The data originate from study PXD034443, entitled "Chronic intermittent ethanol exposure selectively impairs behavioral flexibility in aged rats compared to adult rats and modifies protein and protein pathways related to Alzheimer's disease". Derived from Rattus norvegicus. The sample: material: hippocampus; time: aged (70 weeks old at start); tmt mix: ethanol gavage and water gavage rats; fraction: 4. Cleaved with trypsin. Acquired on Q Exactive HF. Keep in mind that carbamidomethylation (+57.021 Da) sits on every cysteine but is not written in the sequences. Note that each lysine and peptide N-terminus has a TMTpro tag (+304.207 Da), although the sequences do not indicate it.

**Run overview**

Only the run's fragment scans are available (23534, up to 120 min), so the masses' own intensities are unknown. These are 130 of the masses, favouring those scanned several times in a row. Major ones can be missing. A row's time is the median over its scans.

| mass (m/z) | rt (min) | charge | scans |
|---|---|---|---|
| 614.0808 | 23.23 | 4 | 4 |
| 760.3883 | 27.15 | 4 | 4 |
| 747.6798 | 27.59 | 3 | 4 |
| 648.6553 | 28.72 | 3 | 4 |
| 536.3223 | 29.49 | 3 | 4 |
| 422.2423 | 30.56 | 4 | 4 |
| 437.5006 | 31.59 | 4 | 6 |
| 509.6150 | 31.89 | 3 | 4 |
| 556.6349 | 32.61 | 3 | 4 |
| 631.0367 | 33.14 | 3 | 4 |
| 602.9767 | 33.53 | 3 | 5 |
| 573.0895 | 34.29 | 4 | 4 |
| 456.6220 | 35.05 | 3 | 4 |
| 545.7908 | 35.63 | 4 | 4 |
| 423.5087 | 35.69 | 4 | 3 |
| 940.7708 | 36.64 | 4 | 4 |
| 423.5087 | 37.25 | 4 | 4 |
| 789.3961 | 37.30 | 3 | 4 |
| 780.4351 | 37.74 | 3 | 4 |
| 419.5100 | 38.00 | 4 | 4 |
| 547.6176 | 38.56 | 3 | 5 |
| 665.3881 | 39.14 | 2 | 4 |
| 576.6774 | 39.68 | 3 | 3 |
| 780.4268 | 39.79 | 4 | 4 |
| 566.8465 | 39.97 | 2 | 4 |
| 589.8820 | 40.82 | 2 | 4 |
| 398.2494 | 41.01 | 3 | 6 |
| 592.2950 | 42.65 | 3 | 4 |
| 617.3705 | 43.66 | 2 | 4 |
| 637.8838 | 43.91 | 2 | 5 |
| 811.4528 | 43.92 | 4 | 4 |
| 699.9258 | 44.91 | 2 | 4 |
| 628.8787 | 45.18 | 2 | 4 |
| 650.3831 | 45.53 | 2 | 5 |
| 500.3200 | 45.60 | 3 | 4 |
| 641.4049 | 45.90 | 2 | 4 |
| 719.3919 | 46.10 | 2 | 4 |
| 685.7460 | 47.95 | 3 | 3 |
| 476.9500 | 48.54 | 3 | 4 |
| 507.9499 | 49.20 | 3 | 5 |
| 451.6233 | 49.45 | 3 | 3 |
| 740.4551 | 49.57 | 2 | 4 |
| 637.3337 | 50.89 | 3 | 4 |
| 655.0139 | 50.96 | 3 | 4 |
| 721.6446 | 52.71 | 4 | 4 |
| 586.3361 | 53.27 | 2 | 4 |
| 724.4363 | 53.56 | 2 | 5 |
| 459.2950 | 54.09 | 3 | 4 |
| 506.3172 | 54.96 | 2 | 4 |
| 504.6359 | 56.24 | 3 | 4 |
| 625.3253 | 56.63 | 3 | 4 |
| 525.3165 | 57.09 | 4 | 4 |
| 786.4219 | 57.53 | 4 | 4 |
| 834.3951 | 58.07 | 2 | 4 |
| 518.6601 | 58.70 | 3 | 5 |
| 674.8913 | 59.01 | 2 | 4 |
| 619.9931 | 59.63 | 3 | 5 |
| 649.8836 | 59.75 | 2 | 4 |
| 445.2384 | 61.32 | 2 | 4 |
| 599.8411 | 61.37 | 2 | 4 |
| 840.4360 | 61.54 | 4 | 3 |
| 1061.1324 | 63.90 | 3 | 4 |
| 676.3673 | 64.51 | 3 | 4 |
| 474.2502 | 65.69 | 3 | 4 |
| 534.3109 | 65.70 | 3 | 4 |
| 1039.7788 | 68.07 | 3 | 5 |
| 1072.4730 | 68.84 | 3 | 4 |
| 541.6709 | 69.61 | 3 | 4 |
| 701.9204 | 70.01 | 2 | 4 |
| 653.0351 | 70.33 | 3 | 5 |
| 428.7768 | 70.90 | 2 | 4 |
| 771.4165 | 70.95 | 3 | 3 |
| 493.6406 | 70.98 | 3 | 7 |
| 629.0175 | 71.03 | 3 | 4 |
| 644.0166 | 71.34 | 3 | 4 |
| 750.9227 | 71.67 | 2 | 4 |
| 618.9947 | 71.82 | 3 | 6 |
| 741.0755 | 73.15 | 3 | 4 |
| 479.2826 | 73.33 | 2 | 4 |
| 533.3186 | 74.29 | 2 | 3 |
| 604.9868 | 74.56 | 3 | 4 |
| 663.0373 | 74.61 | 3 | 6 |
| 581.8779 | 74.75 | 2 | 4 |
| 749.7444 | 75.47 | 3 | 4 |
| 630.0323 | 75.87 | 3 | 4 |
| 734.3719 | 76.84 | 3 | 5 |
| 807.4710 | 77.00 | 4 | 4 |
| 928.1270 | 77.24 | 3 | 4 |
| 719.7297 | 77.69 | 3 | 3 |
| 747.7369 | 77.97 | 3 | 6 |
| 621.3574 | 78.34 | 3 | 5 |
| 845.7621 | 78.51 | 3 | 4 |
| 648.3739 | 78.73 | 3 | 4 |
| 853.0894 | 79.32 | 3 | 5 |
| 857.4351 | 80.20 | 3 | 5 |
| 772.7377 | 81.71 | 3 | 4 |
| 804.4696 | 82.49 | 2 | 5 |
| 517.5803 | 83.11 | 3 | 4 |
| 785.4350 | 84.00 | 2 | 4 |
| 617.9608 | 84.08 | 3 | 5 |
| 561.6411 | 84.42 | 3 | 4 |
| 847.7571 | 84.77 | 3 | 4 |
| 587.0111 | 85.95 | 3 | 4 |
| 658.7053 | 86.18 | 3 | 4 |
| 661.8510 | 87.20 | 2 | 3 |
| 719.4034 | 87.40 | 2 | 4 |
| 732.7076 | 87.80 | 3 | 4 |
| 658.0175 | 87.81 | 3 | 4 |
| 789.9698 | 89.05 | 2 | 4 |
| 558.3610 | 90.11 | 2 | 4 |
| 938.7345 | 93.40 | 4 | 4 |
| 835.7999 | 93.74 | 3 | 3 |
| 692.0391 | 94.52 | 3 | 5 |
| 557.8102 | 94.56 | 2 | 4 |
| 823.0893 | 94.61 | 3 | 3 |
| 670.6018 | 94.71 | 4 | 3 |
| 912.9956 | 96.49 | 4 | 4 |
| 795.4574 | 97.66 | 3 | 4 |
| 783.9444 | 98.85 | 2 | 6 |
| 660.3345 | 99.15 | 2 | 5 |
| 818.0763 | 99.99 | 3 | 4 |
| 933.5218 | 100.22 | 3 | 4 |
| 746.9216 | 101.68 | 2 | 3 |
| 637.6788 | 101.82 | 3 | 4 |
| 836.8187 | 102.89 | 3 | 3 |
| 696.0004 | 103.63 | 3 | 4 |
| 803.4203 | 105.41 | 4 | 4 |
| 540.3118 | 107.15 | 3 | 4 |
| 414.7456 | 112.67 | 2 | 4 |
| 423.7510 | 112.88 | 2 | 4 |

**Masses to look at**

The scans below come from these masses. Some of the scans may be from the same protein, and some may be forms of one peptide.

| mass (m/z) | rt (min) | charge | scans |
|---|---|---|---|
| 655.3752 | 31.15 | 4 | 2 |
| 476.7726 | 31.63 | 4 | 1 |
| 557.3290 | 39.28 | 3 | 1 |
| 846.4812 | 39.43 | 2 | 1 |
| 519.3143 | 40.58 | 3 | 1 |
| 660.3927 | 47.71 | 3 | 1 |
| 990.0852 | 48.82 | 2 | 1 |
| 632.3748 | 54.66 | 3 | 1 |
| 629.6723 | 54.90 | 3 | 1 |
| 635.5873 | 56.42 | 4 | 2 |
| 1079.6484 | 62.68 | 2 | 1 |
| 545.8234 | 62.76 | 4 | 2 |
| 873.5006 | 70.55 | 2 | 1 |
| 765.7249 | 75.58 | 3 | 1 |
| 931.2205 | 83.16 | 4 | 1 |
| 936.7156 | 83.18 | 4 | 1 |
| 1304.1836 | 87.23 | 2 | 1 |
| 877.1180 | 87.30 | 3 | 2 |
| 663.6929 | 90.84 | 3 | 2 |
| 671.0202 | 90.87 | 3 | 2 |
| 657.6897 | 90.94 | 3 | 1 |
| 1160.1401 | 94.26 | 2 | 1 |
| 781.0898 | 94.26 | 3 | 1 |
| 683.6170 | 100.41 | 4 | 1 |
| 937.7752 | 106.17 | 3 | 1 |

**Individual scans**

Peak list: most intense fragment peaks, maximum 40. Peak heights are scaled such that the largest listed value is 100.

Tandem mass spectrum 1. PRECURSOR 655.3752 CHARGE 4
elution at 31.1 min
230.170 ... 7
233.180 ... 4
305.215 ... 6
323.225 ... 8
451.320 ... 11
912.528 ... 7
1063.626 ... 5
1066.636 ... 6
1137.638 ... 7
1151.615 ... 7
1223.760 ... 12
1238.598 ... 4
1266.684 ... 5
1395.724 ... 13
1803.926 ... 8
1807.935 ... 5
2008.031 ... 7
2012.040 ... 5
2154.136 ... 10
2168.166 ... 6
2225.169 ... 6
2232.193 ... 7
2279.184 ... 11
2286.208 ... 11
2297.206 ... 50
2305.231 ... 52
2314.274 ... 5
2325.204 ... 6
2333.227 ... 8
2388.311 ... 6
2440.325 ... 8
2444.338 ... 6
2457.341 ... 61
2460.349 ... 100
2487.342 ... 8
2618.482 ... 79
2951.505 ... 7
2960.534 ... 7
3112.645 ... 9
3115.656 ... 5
Peaks accounted for: 305.215 is tag ion, 451.320 is y1, 1137.638 is b5, 1223.760 is y5, 1266.684 is b6, 1395.724 is b7, 2168.166 is b11, 2618.482 is precursor
What it could be:
- ES[-18.0106]SKDEEPQKDK (confidence 10%)
- ESS[-18.0106]KDEEPQKDK (confidence 10%)
- ESSKD[-18.0106]EEPQKDK (confidence 10%)
- E[-18.0106]SSKDEEPQKDK (confidence 5%)
- something unlisted (confidence 65%)
The fragments leave the site open.
Protein: Microtubule-associated protein 2 (Map2, P15146), if the peptide is right

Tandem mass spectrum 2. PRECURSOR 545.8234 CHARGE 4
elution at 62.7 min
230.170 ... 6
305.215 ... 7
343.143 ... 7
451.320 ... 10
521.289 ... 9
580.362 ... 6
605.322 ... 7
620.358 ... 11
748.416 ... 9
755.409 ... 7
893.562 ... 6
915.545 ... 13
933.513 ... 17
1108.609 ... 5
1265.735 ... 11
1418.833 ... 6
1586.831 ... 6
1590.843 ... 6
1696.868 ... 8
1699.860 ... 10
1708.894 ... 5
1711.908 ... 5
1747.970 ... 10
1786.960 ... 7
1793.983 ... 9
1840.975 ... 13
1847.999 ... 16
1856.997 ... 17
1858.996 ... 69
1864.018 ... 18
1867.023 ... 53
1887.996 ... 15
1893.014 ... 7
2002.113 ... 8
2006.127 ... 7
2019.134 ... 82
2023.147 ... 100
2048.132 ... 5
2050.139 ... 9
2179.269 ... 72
Peaks accounted for: 305.215 is tag ion, 451.320 is y1, 580.362 is y2, 605.322 is b3, 893.562 is y5
What it could be:
- ANDKLDTVLEK, carrying a sodium ion in place of a proton (+21.982 Da) at an undetermined site (confidence 40%)
- something unlisted (confidence 60%)
Protein: Microtubule-associated protein 2 (Map2, P15146), if the peptide is right

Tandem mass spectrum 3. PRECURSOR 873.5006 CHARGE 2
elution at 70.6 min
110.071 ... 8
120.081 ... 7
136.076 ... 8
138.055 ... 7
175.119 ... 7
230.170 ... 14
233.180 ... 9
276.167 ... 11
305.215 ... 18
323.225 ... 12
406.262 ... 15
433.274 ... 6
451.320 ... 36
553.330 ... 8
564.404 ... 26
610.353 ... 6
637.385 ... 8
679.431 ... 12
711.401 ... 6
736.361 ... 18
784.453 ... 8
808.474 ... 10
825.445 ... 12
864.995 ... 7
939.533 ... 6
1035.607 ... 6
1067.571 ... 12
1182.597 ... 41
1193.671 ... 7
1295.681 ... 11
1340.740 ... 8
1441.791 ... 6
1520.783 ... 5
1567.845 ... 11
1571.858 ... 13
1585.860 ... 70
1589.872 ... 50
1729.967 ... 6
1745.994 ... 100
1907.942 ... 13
Peaks accounted for: 120.081 is imm(F), 305.215 is tag ion, 406.262 is b1, 451.320 is y1, 553.330 is b2, 564.404 is y2, 610.353 is b3, 679.431 is y3, 711.401 is b4, 808.474 is y4, 825.445 is b5, 864.995 is precursor-NH3^2+, 1035.607 is y6, 1067.571 is b7, 1182.597 is b8, 1193.671 is y8, 1295.681 is b9, 1340.740 is y9, 1745.994 is precursor
What it could be:
- TFGTNLEDIK (confidence 99%)
Protein: Microtubule-associated protein 2 (Map2, P15146)

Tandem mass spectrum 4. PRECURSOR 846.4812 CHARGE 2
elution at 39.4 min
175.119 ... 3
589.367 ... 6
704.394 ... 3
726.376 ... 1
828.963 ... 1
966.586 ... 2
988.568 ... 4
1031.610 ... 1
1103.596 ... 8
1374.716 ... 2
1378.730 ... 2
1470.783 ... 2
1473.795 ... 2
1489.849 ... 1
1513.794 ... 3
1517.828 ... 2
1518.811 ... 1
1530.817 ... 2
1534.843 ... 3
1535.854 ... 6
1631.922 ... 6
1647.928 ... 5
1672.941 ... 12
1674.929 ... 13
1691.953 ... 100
Peaks accounted for: 175.119 is y1, 589.367 is y5, 704.394 is y6, 988.568 is b3, 1103.596 is b4, 1691.953 is precursor
What it could be:
- NKDDLTLSR + a sodium ion in place of a proton (+21.982 Da) (site open) (confidence 40%)
- something unlisted (confidence 60%)
Protein: Microtubule-associated protein 2 (Map2, P15146), if the peptide is right

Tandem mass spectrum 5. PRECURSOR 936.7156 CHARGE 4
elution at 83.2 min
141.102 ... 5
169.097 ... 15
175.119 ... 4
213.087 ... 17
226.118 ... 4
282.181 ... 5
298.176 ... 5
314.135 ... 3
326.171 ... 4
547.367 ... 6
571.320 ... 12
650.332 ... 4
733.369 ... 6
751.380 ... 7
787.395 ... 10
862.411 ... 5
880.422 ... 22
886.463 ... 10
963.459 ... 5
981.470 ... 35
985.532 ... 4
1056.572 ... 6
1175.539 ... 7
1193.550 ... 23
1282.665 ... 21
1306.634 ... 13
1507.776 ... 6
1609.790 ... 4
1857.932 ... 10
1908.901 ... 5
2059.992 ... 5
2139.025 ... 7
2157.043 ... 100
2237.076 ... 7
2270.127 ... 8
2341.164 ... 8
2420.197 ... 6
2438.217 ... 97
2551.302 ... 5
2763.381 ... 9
Peaks accounted for: 141.102 is int(PA-CO), 169.097 is int(PA), 175.119 is y1, 213.087 is int(PD), 226.118 is int(QP), 282.181 is int(IPA), 298.176 is int(IPS), 314.135 is int(TPD), 326.171 is int(PDI), 571.320 is y5, 650.332 is b3, 733.369 is b4-H2O, 751.380 is b4, 787.395 is y7, 862.411 is b5-H2O, 880.422 is b5, 886.463 is y8, 963.459 is b6-H2O, 981.470 is b6, 985.532 is y9, 1056.572 is y10, 1175.539 is b8-H2O, 1193.550 is b8, 1282.665 is y12, 1306.634 is b9, 1507.776 is y14, 1908.901 is b15, 2059.992 is y19, 2139.025 is y20-H2O, 2157.043 is y20, 2237.076 is b18, 2270.127 is y21, 2341.164 is y22, 2420.197 is y23-H2O, 2438.217 is y23, 2551.302 is y24, 2763.381 is y26
What it could be:
- EESTETPDIPAIPSDVTQPQPEAVVSEPAEVR plus a sodium ion in place of a proton (+21.982 Da), site not determined (confidence 90%)
Protein: Microtubule-associated protein 2 (Map2, P15146)

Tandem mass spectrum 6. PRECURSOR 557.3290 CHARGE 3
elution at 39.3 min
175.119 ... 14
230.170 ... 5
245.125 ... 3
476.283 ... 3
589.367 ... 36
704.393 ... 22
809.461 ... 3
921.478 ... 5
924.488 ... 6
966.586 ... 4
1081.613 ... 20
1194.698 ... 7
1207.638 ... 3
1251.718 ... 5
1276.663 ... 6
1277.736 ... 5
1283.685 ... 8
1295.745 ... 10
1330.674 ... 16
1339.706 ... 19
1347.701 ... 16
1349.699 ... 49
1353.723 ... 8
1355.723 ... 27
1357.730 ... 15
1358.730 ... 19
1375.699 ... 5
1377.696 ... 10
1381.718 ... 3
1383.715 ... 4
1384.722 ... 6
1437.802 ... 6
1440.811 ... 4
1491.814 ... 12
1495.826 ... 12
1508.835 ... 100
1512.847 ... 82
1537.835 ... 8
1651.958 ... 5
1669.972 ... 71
Peaks accounted for: 175.119 is y1, 245.125 is y2-NH3, 476.283 is y4, 589.367 is y5, 704.393 is y6, 966.586 is b3, 1081.613 is b4, 1194.698 is b5, 1251.718 is y8, 1277.736 is b6-H2O, 1295.745 is b6, 1669.972 is precursor
What it could be:
- NKDDLTLSR (confidence 99%)
Protein: Microtubule-associated protein 2 (Map2, P15146)

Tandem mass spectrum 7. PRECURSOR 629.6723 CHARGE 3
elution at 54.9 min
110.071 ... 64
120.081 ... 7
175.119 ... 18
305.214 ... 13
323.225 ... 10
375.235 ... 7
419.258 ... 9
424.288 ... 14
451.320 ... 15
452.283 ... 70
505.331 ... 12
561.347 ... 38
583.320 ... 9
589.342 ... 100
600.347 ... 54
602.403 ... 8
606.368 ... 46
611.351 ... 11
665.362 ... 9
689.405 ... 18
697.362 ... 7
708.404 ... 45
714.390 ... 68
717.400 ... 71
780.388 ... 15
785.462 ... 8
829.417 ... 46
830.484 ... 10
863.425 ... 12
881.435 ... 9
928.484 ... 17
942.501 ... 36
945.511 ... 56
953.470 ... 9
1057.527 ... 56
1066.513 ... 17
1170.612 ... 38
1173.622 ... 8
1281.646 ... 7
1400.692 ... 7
Peaks accounted for: 110.071 is imm(H), 120.081 is imm(F), 175.119 is y1, 305.214 is tag ion, 375.235 is y3, 424.288 is a1, 452.283 is b1, 561.347 is a2, 583.320 is y5-NH3, 589.342 is b2, 600.347 is y5, 689.405 is a3, 697.362 is y6-NH3, 714.390 is y6, 717.400 is b3, 829.417 is y7, 830.484 is b4, 928.484 is b5-NH3, 942.501 is y8, 945.511 is b5, 1057.527 is y9, 1170.612 is y10, 1173.622 is b7, 1281.646 is y11-NH3
What it could be:
- FHQLDIDNPQSIR (confidence 99%)
Protein: Carbonyl reductase [NADPH] 1 (Cbr1, P47727) (or a close relative)

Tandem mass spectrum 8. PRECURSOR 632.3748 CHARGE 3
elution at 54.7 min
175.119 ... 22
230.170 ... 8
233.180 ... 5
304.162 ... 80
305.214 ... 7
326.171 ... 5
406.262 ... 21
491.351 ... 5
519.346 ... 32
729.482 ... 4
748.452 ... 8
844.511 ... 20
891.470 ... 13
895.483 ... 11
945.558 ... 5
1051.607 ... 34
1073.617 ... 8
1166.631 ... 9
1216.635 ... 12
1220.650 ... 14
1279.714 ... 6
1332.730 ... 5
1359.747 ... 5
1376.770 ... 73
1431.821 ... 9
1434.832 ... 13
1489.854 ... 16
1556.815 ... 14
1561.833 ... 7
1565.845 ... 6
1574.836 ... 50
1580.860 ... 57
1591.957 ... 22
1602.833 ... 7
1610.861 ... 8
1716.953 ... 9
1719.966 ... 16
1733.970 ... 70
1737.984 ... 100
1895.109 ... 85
Peaks accounted for: 175.119 is y1, 304.162 is y2, 305.214 is tag ion, 326.171 is int(PLD), 406.262 is b1, 491.351 is a2, 519.346 is b2, 729.482 is b4, 748.452 is int(DTVK), 844.511 is b5, 945.558 is b6, 1051.607 is y6, 1166.631 is y7, 1279.714 is y8, 1359.747 is y9-NH3, 1376.770 is y9, 1489.854 is y10, 1591.957 is b9, 1895.109 is precursor
What it could be:
- TLPLDTVKDER (confidence 99%)
Protein: Microtubule-associated protein 2 (Map2, P15146)

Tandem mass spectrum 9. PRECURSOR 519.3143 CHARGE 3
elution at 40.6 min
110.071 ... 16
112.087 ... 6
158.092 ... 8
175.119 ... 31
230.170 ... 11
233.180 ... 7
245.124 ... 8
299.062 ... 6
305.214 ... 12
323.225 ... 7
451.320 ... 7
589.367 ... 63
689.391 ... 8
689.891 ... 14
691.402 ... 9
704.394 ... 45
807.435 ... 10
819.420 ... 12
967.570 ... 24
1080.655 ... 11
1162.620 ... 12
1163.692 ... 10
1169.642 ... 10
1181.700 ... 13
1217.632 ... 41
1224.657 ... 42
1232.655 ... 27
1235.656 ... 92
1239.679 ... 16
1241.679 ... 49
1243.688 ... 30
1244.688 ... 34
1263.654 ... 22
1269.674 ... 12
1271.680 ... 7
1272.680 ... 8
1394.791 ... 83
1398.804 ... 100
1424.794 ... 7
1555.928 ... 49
Relative to scan 6, this peptide measures about 114.04 Da lighter. Shared peaks include scan 6's y1, y5 and y6. Shifted by that mass: that scan's b4 to 967.570 (b3 here), b5 to 1080.655 (b4 here), b6 to 1181.700 (b5 here).
Peaks accounted for: 112.087 is imm(R-NH3), 158.092 is y1-NH3, 175.119 is y1, 245.124 is y2-NH3, 305.214 is tag ion, 589.367 is y5, 704.394 is y6, 819.420 is y7, 967.570 is b3, 1080.655 is b4, 1163.692 is b5-H2O, 1181.700 is b5, 1555.928 is precursor
What it could be:
- KDDLTLSR (confidence 99%)
Protein: Microtubule-associated protein 2 (Map2, P15146)

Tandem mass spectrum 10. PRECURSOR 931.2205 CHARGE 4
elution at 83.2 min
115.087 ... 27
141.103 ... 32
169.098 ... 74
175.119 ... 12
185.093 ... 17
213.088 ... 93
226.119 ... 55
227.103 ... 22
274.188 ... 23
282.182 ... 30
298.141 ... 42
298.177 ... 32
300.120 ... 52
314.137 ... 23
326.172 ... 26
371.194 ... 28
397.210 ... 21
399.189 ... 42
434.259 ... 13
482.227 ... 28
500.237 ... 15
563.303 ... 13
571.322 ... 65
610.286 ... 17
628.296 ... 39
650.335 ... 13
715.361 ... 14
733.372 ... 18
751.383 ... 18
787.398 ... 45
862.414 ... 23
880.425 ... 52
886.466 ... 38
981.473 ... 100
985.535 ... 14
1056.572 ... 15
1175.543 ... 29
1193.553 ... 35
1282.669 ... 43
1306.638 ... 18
Against scan 5, this peptide measures about 21.98 Da lighter. Shared peaks include scan 5's b9, y1, y5, y7, y8, y9, y10 and y12.
Peaks accounted for: 141.103 is int(PA-CO), 169.098 is int(PA), 175.119 is y1, 185.093 is int(PS), 213.088 is int(PD), 226.119 is int(QP), 227.103 is int(PE), 274.188 is y2, 282.182 is int(IPA), 298.141 is int(PEA), 298.177 is int(IPS), 300.120 is int(PSD), 314.137 is int(TPD), 326.172 is int(PDI), 397.210 is int(DIPA), 399.189 is int(PSDV), 434.259 is b1, 500.237 is int(PSDVT), 563.303 is b2, 571.322 is y5, 628.296 is int(PSDVTQ), 650.335 is b3, 733.372 is b4-H2O, 751.383 is b4, 787.398 is y7, 862.414 is b5-H2O, 880.425 is b5, 886.466 is y8, 981.473 is b6, 985.535 is y9, 1056.572 is y10, 1175.543 is b8-H2O, 1193.553 is b8, 1282.669 is y12, 1306.638 is b9
What it could be:
- EESTETPDIPAIPSDVTQPQPEAVVSEPAEVR (confidence 99%)
Protein: Microtubule-associated protein 2 (Map2, P15146)

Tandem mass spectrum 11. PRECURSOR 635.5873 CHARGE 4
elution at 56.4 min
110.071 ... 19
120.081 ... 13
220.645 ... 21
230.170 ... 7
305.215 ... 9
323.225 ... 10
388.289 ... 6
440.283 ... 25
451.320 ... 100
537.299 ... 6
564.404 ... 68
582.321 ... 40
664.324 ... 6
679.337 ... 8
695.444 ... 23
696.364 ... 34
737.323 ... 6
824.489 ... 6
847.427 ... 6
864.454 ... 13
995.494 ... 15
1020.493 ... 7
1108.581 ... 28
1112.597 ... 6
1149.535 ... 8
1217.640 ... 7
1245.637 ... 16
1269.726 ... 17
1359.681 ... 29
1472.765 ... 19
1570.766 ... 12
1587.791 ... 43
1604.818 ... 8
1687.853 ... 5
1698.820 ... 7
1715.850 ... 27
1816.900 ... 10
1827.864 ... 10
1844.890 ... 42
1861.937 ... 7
Peaks accounted for: 110.071 is imm(H), 305.215 is tag ion, 440.283 is a1, 451.320 is y1, 564.404 is y2, 582.321 is b2, 664.324 is int(PAMLHN), 679.337 is b3-NH3, 695.444 is y3, 696.364 is b3, 824.489 is y4, 847.427 is b5-NH3, 864.454 is b5, 995.494 is b6, 1108.581 is b7, 1217.640 is a8, 1245.637 is b8, 1359.681 is b9, 1472.765 is b10, 1570.766 is b11-NH3, 1587.791 is b11, 1687.853 is a12, 1698.820 is b12-NH3, 1715.850 is b12, 1816.900 is a13, 1827.864 is b13-NH3, 1844.890 is b13
What it could be:
- YNNPAMLHNIDQEMLK (confidence 99%)
Protein: COP9 signalosome complex subunit 3 (Cops3, Q68FW9)

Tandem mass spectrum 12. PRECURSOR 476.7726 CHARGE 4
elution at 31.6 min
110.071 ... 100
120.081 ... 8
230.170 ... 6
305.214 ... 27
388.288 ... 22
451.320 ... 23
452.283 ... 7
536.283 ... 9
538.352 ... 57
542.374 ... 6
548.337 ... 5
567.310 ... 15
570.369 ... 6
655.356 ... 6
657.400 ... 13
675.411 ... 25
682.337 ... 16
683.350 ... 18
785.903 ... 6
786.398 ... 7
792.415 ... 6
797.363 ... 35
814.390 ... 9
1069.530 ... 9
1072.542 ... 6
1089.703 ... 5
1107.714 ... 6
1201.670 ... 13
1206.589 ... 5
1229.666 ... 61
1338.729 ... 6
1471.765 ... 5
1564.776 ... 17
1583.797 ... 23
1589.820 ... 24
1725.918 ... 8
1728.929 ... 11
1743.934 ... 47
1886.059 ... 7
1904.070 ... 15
Peaks accounted for: 110.071 is imm(H), 120.081 is imm(F), 305.214 is tag ion, 451.320 is y1, 452.283 is b1, 538.352 is y2, 542.374 is int(KH-CO), 548.337 is int(DK), 567.310 is b2, 570.369 is int(KH), 657.400 is y3-H2O, 675.411 is y3, 682.337 is b3, 797.363 is b4, 1089.703 is y4-H2O, 1107.714 is y4, 1201.670 is a5, 1229.666 is b5, 1904.070 is precursor
What it could be:
- FDDDKHSK (confidence 99%)
Protein: Epidermal growth factor receptor pathway substrate 15 (Eps15, A0A8I5YC99)

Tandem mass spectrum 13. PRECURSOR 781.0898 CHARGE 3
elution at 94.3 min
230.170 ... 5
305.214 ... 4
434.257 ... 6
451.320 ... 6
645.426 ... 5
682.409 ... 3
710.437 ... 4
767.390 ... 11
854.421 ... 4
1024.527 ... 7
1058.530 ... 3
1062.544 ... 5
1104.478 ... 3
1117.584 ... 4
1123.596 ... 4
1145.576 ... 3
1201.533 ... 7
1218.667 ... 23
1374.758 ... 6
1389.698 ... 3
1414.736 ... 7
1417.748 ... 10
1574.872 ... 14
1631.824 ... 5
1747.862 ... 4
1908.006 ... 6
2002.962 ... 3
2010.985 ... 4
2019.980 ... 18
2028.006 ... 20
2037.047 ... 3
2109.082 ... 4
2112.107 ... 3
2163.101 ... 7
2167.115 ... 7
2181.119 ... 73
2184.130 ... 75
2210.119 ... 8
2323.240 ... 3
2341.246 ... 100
Peaks accounted for: 305.214 is tag ion, 434.257 is b1, 451.320 is y1, 710.437 is y4, 767.390 is b4, 854.421 is b5, 1024.527 is b7, 1123.596 is b8, 1218.667 is y8, 1374.758 is y10, 1574.872 is y12, 1631.824 is b12, 1908.006 is y15, 2341.246 is precursor
What it could be:
- EFADSLGVPFLETSAK plus a sodium ion in place of a proton (+21.982 Da), site not determined (confidence 90%)
Protein: Ras-related protein Rab-1B (Rab1b, P10536)

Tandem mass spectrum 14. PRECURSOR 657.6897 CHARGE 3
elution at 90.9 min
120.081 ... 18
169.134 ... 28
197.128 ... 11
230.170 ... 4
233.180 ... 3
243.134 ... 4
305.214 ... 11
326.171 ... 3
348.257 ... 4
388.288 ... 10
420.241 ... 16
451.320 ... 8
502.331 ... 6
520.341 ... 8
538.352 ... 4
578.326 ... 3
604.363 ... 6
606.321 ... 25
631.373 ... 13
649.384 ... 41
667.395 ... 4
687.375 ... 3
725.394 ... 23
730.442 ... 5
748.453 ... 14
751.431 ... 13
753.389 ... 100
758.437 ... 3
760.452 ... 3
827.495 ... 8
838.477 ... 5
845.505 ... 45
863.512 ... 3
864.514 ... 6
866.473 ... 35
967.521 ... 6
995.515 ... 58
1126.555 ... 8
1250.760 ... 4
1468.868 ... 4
Peaks accounted for: nothing assigned
What it could be: unknown

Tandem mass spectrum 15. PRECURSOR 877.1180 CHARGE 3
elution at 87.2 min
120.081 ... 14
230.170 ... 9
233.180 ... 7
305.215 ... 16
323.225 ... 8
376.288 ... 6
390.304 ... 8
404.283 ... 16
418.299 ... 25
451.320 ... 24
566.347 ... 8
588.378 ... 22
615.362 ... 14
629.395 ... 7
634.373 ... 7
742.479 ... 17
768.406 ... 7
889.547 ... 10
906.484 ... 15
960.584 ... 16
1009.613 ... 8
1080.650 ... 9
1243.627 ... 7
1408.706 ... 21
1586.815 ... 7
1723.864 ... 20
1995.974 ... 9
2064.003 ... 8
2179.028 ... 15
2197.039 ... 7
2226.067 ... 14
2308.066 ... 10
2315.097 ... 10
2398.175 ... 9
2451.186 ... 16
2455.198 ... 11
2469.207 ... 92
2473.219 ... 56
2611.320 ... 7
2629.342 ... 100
Peaks accounted for: nothing assigned
What it could be: no peptide assigned

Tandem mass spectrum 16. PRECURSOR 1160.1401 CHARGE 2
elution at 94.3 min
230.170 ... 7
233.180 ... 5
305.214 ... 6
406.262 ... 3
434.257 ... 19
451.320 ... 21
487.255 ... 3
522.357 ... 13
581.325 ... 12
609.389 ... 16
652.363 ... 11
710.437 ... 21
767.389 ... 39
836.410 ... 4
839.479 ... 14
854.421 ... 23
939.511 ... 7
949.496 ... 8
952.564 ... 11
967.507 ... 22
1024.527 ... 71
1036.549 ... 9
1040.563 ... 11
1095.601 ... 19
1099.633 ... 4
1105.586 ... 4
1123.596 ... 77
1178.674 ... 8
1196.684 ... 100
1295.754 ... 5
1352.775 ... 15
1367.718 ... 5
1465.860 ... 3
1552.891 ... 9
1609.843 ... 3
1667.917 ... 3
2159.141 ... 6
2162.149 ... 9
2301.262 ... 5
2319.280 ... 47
Against scan 13, the neutral mass is about 21.98 Da lighter. Recurring here: that scan's b1, b4, b5, b7, b8, y1 and y4. Moved by the same mass: scan 13's b12 to 1609.843, y8 to 1196.684, y10 to 1352.775, y12 to 1552.891.
Peaks accounted for: 305.214 is tag ion, 406.262 is a1, 434.257 is b1, 451.320 is y1, 487.255 is int(PFLE), 522.357 is y2, 581.325 is b2, 609.389 is y3, 652.363 is b3, 710.437 is y4, 767.389 is b4, 836.410 is b5-H2O, 839.479 is y5, 854.421 is b5, 939.511 is a6, 949.496 is b6-H2O, 952.564 is y6, 967.507 is b6, 1024.527 is b7, 1095.601 is a8, 1099.633 is y7, 1105.586 is b8-H2O, 1123.596 is b8, 1178.674 is y8-H2O, 1196.684 is y8, 1295.754 is y9, 1352.775 is y10, 1367.718 is b10, 1465.860 is y11, 1552.891 is y12, 1609.843 is b12, 1667.917 is y13, 2319.280 is precursor
What it could be:
- EFADSLGVPFLETSAK (confidence 99%)
Protein: Ras-related protein Rab-1B (Rab1b, P10536)

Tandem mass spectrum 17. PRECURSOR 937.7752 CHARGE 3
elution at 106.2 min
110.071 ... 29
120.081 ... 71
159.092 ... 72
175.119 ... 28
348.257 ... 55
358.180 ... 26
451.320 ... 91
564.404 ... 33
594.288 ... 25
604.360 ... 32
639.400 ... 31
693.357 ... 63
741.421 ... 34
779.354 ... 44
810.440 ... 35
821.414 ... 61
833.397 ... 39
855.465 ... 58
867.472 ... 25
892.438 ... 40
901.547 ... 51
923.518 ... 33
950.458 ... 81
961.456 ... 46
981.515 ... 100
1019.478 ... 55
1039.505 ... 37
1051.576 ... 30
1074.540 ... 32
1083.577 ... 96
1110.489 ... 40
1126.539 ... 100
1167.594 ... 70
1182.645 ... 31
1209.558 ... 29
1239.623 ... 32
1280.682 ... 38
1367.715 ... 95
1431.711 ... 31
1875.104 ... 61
Peaks accounted for: 120.081 is imm(F), 175.119 is y1, 594.288 is b2, 693.357 is b3, 779.354 is y7, 821.414 is b4, 892.438 is y8, 950.458 is b5, 1039.505 is y9, 1110.489 is b6, 1126.539 is y10, 1209.558 is b7, 1239.623 is y11
What it could be:
- ECVQECVSEFISFITSEASER (confidence 99%)
Protein: Nuclear transcription factor Y subunit beta (Nfyb, P63140)

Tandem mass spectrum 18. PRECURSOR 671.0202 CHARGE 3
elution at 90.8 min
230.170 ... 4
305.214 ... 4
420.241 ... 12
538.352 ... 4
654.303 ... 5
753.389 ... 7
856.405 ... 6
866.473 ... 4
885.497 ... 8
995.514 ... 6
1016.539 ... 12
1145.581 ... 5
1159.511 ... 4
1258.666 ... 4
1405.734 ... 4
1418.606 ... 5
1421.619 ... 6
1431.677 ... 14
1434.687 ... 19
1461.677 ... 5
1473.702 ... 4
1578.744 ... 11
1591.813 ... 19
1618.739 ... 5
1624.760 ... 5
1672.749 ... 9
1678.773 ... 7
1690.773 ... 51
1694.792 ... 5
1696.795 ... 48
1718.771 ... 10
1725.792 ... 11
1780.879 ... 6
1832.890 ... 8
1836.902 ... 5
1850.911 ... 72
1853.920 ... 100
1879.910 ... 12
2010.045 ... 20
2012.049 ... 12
Peaks accounted for: nothing assigned
What it could be: unknown

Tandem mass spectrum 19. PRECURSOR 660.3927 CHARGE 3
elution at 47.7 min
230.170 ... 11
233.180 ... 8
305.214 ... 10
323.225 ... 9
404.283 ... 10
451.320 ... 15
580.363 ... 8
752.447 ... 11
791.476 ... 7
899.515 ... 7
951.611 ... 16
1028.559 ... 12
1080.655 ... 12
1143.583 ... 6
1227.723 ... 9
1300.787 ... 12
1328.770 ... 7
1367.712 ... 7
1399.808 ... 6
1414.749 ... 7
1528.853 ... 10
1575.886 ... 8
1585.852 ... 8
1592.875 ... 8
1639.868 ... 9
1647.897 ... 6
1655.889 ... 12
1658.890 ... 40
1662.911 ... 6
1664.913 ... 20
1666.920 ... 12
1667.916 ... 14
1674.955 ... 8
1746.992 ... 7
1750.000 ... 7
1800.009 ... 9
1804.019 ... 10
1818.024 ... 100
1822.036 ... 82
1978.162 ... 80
Peaks accounted for: 305.214 is tag ion, 404.283 is b1, 451.320 is y1, 580.363 is y2, 752.447 is y4, 899.515 is y5, 951.611 is b3, 1028.559 is y6, 1080.655 is b4, 1143.583 is y7, 1227.723 is b5, 1328.770 is b6, 1399.808 is b7, 1528.853 is b8, 1575.886 is y8
What it could be:
- VKDEFTAEK (confidence 99%)
Protein: Microtubule-associated protein 2 (Map2, P15146)

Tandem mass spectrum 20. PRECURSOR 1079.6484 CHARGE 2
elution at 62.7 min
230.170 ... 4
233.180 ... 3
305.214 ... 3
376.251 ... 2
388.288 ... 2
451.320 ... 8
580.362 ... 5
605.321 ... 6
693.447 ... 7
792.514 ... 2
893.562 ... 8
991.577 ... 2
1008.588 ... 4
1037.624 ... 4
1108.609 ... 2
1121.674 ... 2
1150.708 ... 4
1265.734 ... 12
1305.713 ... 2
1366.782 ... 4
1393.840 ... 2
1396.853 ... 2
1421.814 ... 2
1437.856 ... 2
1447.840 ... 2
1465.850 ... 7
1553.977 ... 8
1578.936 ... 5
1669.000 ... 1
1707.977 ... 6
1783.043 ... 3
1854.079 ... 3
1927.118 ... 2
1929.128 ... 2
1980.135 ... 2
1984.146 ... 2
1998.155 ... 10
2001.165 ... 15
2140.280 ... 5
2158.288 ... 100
Peaks accounted for: 305.214 is tag ion, 376.251 is b1, 451.320 is y1, 580.362 is y2, 605.321 is b3, 693.447 is y3, 792.514 is y4, 893.562 is y5, 1008.588 is y6, 1037.624 is b4, 1121.674 is y7, 1150.708 is b5, 1265.734 is b6, 1366.782 is b7, 1437.856 is a8, 1447.840 is b8-H2O, 1465.850 is b8, 1553.977 is y8, 1578.936 is b9, 1669.000 is y9, 1707.977 is b10, 1783.043 is y10, 2158.288 is precursor
What it could be:
- ANDKLDTVLEK (confidence 99%)
Protein: Microtubule-associated protein 2 (Map2, P15146)

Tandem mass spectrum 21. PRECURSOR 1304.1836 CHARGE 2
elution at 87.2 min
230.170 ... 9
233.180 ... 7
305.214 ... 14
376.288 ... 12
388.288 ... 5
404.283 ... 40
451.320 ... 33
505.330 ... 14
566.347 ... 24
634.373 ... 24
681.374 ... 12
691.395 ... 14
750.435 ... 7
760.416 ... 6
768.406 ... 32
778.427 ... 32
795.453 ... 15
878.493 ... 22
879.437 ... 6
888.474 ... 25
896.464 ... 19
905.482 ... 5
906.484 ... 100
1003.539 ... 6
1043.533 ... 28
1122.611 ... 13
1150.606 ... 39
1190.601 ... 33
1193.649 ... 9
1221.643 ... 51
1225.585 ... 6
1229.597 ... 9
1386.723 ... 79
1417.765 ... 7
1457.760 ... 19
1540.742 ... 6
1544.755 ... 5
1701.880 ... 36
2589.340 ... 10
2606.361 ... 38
Peaks accounted for: 305.214 is tag ion, 376.288 is a1, 404.283 is b1, 451.320 is y1, 505.330 is b2, 566.347 is y2, 634.373 is b3, 681.374 is y3, 691.395 is b4, 750.435 is a5, 760.416 is b5-H2O, 768.406 is y4, 778.427 is b5, 878.493 is a6, 879.437 is y5-NH3, 888.474 is b6-H2O, 896.464 is y5, 906.484 is b6, 1003.539 is b7, 1043.533 is y6, 1122.611 is a8, 1150.606 is b8, 1190.601 is y7, 1193.649 is a9, 1221.643 is b9, 1386.723 is y9, 1417.765 is b11, 1457.760 is y10, 1701.880 is y12
What it could be:
- VTEGSQPFAPVFFQSDDK (confidence 99%)
Protein: Microtubule-associated protein 2 (Map2, P15146)

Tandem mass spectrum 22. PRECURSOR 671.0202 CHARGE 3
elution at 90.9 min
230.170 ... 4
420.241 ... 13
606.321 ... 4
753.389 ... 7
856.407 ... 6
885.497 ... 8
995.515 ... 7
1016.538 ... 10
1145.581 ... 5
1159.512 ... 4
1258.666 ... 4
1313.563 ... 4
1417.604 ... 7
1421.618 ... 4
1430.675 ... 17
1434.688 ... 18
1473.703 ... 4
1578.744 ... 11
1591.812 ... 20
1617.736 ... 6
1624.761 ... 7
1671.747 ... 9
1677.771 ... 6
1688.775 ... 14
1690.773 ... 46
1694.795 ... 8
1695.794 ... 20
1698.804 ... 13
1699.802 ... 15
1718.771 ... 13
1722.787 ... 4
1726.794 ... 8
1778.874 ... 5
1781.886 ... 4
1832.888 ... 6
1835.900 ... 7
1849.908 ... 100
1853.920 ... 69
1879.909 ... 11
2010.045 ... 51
Peaks accounted for: nothing assigned
What it could be: not identified

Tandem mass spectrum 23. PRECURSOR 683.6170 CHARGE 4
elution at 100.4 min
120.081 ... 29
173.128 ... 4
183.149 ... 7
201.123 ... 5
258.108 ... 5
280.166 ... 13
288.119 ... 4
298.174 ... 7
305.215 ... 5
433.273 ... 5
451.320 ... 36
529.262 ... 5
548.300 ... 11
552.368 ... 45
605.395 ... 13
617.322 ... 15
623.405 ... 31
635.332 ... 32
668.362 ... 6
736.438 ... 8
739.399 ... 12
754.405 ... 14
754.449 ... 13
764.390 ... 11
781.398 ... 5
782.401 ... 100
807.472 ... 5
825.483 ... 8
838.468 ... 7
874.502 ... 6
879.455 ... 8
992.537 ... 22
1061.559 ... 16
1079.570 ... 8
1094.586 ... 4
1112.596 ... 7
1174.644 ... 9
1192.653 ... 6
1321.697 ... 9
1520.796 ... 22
Peaks accounted for: 120.081 is imm(F), 173.128 is int(IS-CO), 201.123 is int(IS), 258.108 is int(EQ), 280.166 is int(PIS-H2O), 288.119 is int(TDA), 298.174 is int(PIS), 305.215 is tag ion, 433.273 is b1, 451.320 is y1, 548.300 is b2, 552.368 is y2, 605.395 is y3-H2O, 617.322 is b3-H2O, 623.405 is y3, 635.332 is b3, 668.362 is int(PISLEQ), 736.438 is y4-H2O, 754.405 is a4, 754.449 is y4, 764.390 is b4-H2O, 782.401 is b4, 807.472 is y5-H2O, 825.483 is y5, 879.455 is b5, 992.537 is b6, 1061.559 is b7-H2O, 1079.570 is b7, 1094.586 is y8-H2O, 1112.596 is y8, 1174.644 is b8-H2O, 1192.653 is b8, 1321.697 is b9, 1520.796 is b11
What it could be:
- QDSFPISLEQAVTDAAMATK (confidence 99%)
Protein: Microtubule-associated protein 2 (Map2, P15146)

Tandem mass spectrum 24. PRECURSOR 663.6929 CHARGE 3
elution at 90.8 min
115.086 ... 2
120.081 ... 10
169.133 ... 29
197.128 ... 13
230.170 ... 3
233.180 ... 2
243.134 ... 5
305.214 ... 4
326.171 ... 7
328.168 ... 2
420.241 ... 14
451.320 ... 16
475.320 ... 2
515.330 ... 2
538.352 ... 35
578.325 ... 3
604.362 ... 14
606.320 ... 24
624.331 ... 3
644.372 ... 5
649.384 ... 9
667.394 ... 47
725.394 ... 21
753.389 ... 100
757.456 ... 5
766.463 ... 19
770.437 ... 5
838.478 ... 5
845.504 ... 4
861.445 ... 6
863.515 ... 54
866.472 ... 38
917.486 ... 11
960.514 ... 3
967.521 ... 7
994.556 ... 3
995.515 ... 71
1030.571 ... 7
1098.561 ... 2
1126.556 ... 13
Peaks accounted for: 120.081 is imm(F), 169.133 is int(PV-CO), 197.128 is int(PV), 243.134 is int(IE), 305.214 is tag ion, 326.171 is int(PVE), 328.168 is int(MPV), 420.241 is b1, 451.320 is y1, 538.352 is y2, 578.325 is a2, 606.320 is b2, 649.384 is y3-H2O, 667.394 is y3, 725.394 is a3, 753.389 is b3, 766.463 is y4, 838.478 is a4, 845.504 is y5-H2O, 863.515 is y5, 866.472 is b4, 967.521 is a5, 994.556 is y6, 995.515 is b5, 1098.561 is a6, 1126.556 is b6
What it could be:
- DWFIEMPVESK (confidence 99%)
Protein: Microtubule-associated protein 2 (Map2, P15146)

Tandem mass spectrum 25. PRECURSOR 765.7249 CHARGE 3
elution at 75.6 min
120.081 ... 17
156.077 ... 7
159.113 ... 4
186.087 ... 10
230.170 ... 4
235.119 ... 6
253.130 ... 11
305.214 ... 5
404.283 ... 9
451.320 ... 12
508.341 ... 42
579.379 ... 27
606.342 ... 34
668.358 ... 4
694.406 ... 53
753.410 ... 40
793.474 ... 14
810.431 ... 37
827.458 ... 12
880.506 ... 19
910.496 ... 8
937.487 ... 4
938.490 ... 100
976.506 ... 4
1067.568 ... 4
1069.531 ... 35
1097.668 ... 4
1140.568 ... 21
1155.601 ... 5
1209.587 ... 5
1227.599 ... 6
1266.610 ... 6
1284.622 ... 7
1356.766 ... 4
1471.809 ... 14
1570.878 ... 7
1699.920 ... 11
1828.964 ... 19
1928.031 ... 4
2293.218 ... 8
Peaks accounted for: 120.081 is imm(F), 186.087 is int(GQ), 305.214 is tag ion, 404.283 is b1, 451.320 is y1, 508.341 is y2, 579.379 is y3, 606.342 is b3, 694.406 is y4, 753.410 is b4, 793.474 is y5, 810.431 is b5, 880.506 is y6, 910.496 is a6, 938.490 is b6, 1069.531 is b7, 1140.568 is b8, 1155.601 is y9, 1209.587 is b9-H2O, 1227.599 is b9, 1266.610 is b10-H2O, 1284.622 is b10
What it could be:
- VSDFGQMASGMSVDAGK (confidence 99%)
Protein: Microtubule-associated protein 2 (Map2, P15146)

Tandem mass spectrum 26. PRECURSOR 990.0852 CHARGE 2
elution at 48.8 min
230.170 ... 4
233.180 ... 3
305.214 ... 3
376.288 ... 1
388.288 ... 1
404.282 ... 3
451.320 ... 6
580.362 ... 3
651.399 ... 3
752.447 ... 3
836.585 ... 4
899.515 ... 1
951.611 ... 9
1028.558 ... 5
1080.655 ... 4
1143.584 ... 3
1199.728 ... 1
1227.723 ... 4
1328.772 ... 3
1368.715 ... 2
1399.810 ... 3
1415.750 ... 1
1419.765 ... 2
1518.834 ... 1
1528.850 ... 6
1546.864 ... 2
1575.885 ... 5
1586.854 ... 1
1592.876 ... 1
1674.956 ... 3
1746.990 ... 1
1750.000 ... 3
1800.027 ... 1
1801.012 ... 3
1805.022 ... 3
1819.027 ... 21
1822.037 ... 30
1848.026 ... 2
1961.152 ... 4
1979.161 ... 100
Same neutral mass as scan 19, in a different charge state. Shared peaks include scan 19's b8, y1, y2, y4, y5, y6, y7 and y8.
Peaks accounted for: 305.214 is tag ion, 376.288 is a1, 404.282 is b1, 451.320 is y1, 580.362 is y2, 651.399 is y3, 752.447 is y4, 836.585 is b2, 899.515 is y5, 951.611 is b3, 1028.558 is y6, 1080.655 is b4, 1143.584 is y7, 1199.728 is a5, 1227.723 is b5, 1328.772 is b6, 1399.810 is b7, 1528.850 is b8, 1575.885 is y8, 1979.161 is precursor
What it could be:
- VKDEFTAEK (confidence 99%)
Protein: Microtubule-associated protein 2 (Map2, P15146)

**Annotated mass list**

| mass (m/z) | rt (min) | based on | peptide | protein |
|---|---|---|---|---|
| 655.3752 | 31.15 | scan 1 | ES[-18.0106]SKDEEPQKDK (only a guess) | Map2, if the peptide is right |
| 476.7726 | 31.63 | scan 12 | FDDDKHSK | Eps15 |
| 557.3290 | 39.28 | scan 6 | NKDDLTLSR | Map2 |
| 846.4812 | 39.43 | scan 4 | NKDDLTLSR with a sodium ion in place of a proton (+21.982 Da) (unlocalised) (only a guess) | Map2, if the peptide is right |
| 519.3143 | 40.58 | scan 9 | KDDLTLSR | Map2 |
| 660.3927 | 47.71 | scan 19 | VKDEFTAEK | Map2 |
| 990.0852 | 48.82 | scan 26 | VKDEFTAEK | Map2 |
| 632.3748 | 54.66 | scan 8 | TLPLDTVKDER | Map2 |
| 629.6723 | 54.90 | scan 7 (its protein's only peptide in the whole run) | FHQLDIDNPQSIR | Cbr1 (or a close relative) (rests on one peptide) |
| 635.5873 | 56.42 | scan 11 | YNNPAMLHNIDQEMLK | Cops3 |
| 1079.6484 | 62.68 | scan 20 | ANDKLDTVLEK | Map2 |
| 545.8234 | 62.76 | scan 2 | ANDKLDTVLEK with a sodium ion in place of a proton (+21.982 Da) (unlocalised) (only a guess) | Map2, if the peptide is right |
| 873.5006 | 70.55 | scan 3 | TFGTNLEDIK | Map2 |
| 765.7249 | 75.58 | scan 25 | VSDFGQMASGMSVDAGK | Map2 |
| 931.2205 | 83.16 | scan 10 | EESTETPDIPAIPSDVTQPQPEAVVSEPAEVR | Map2 |
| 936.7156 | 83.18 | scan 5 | EESTETPDIPAIPSDVTQPQPEAVVSEPAEVR plus a sodium ion in place of a proton (+21.982 Da), site not determined | Map2 |
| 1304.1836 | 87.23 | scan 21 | VTEGSQPFAPVFFQSDDK | Map2 |
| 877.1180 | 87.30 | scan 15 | unknown | - |
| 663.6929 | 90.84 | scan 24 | DWFIEMPVESK | Map2 |
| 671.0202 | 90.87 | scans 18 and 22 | unknown | - |
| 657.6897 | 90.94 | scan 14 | unknown | - |
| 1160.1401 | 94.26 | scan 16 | EFADSLGVPFLETSAK | Rab1b |
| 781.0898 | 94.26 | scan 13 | EFADSLGVPFLETSAK, carrying a sodium ion in place of a proton (+21.982 Da) at an undetermined site | Rab1b |
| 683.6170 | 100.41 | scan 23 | QDSFPISLEQAVTDAAMATK | Map2 |
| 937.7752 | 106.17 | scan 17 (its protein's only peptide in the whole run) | ECVQECVSEFISFITSEASER | Nfyb (rests on one peptide) |

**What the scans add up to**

- Scans 3, 5, 6, 8, 9, 10, 19, 20, 21, 23, 24, 25 and 26: 11 peptides of Microtubule-associated protein 2 (Map2, P15146). These scans cover residues 229-238, 264-274, 323-351, 496-515, 680-688, 928-936, 959-969, 1057-1073 and 1209-1240 of its 1861 residues. Scans 1, 2 and 4 may belong here too.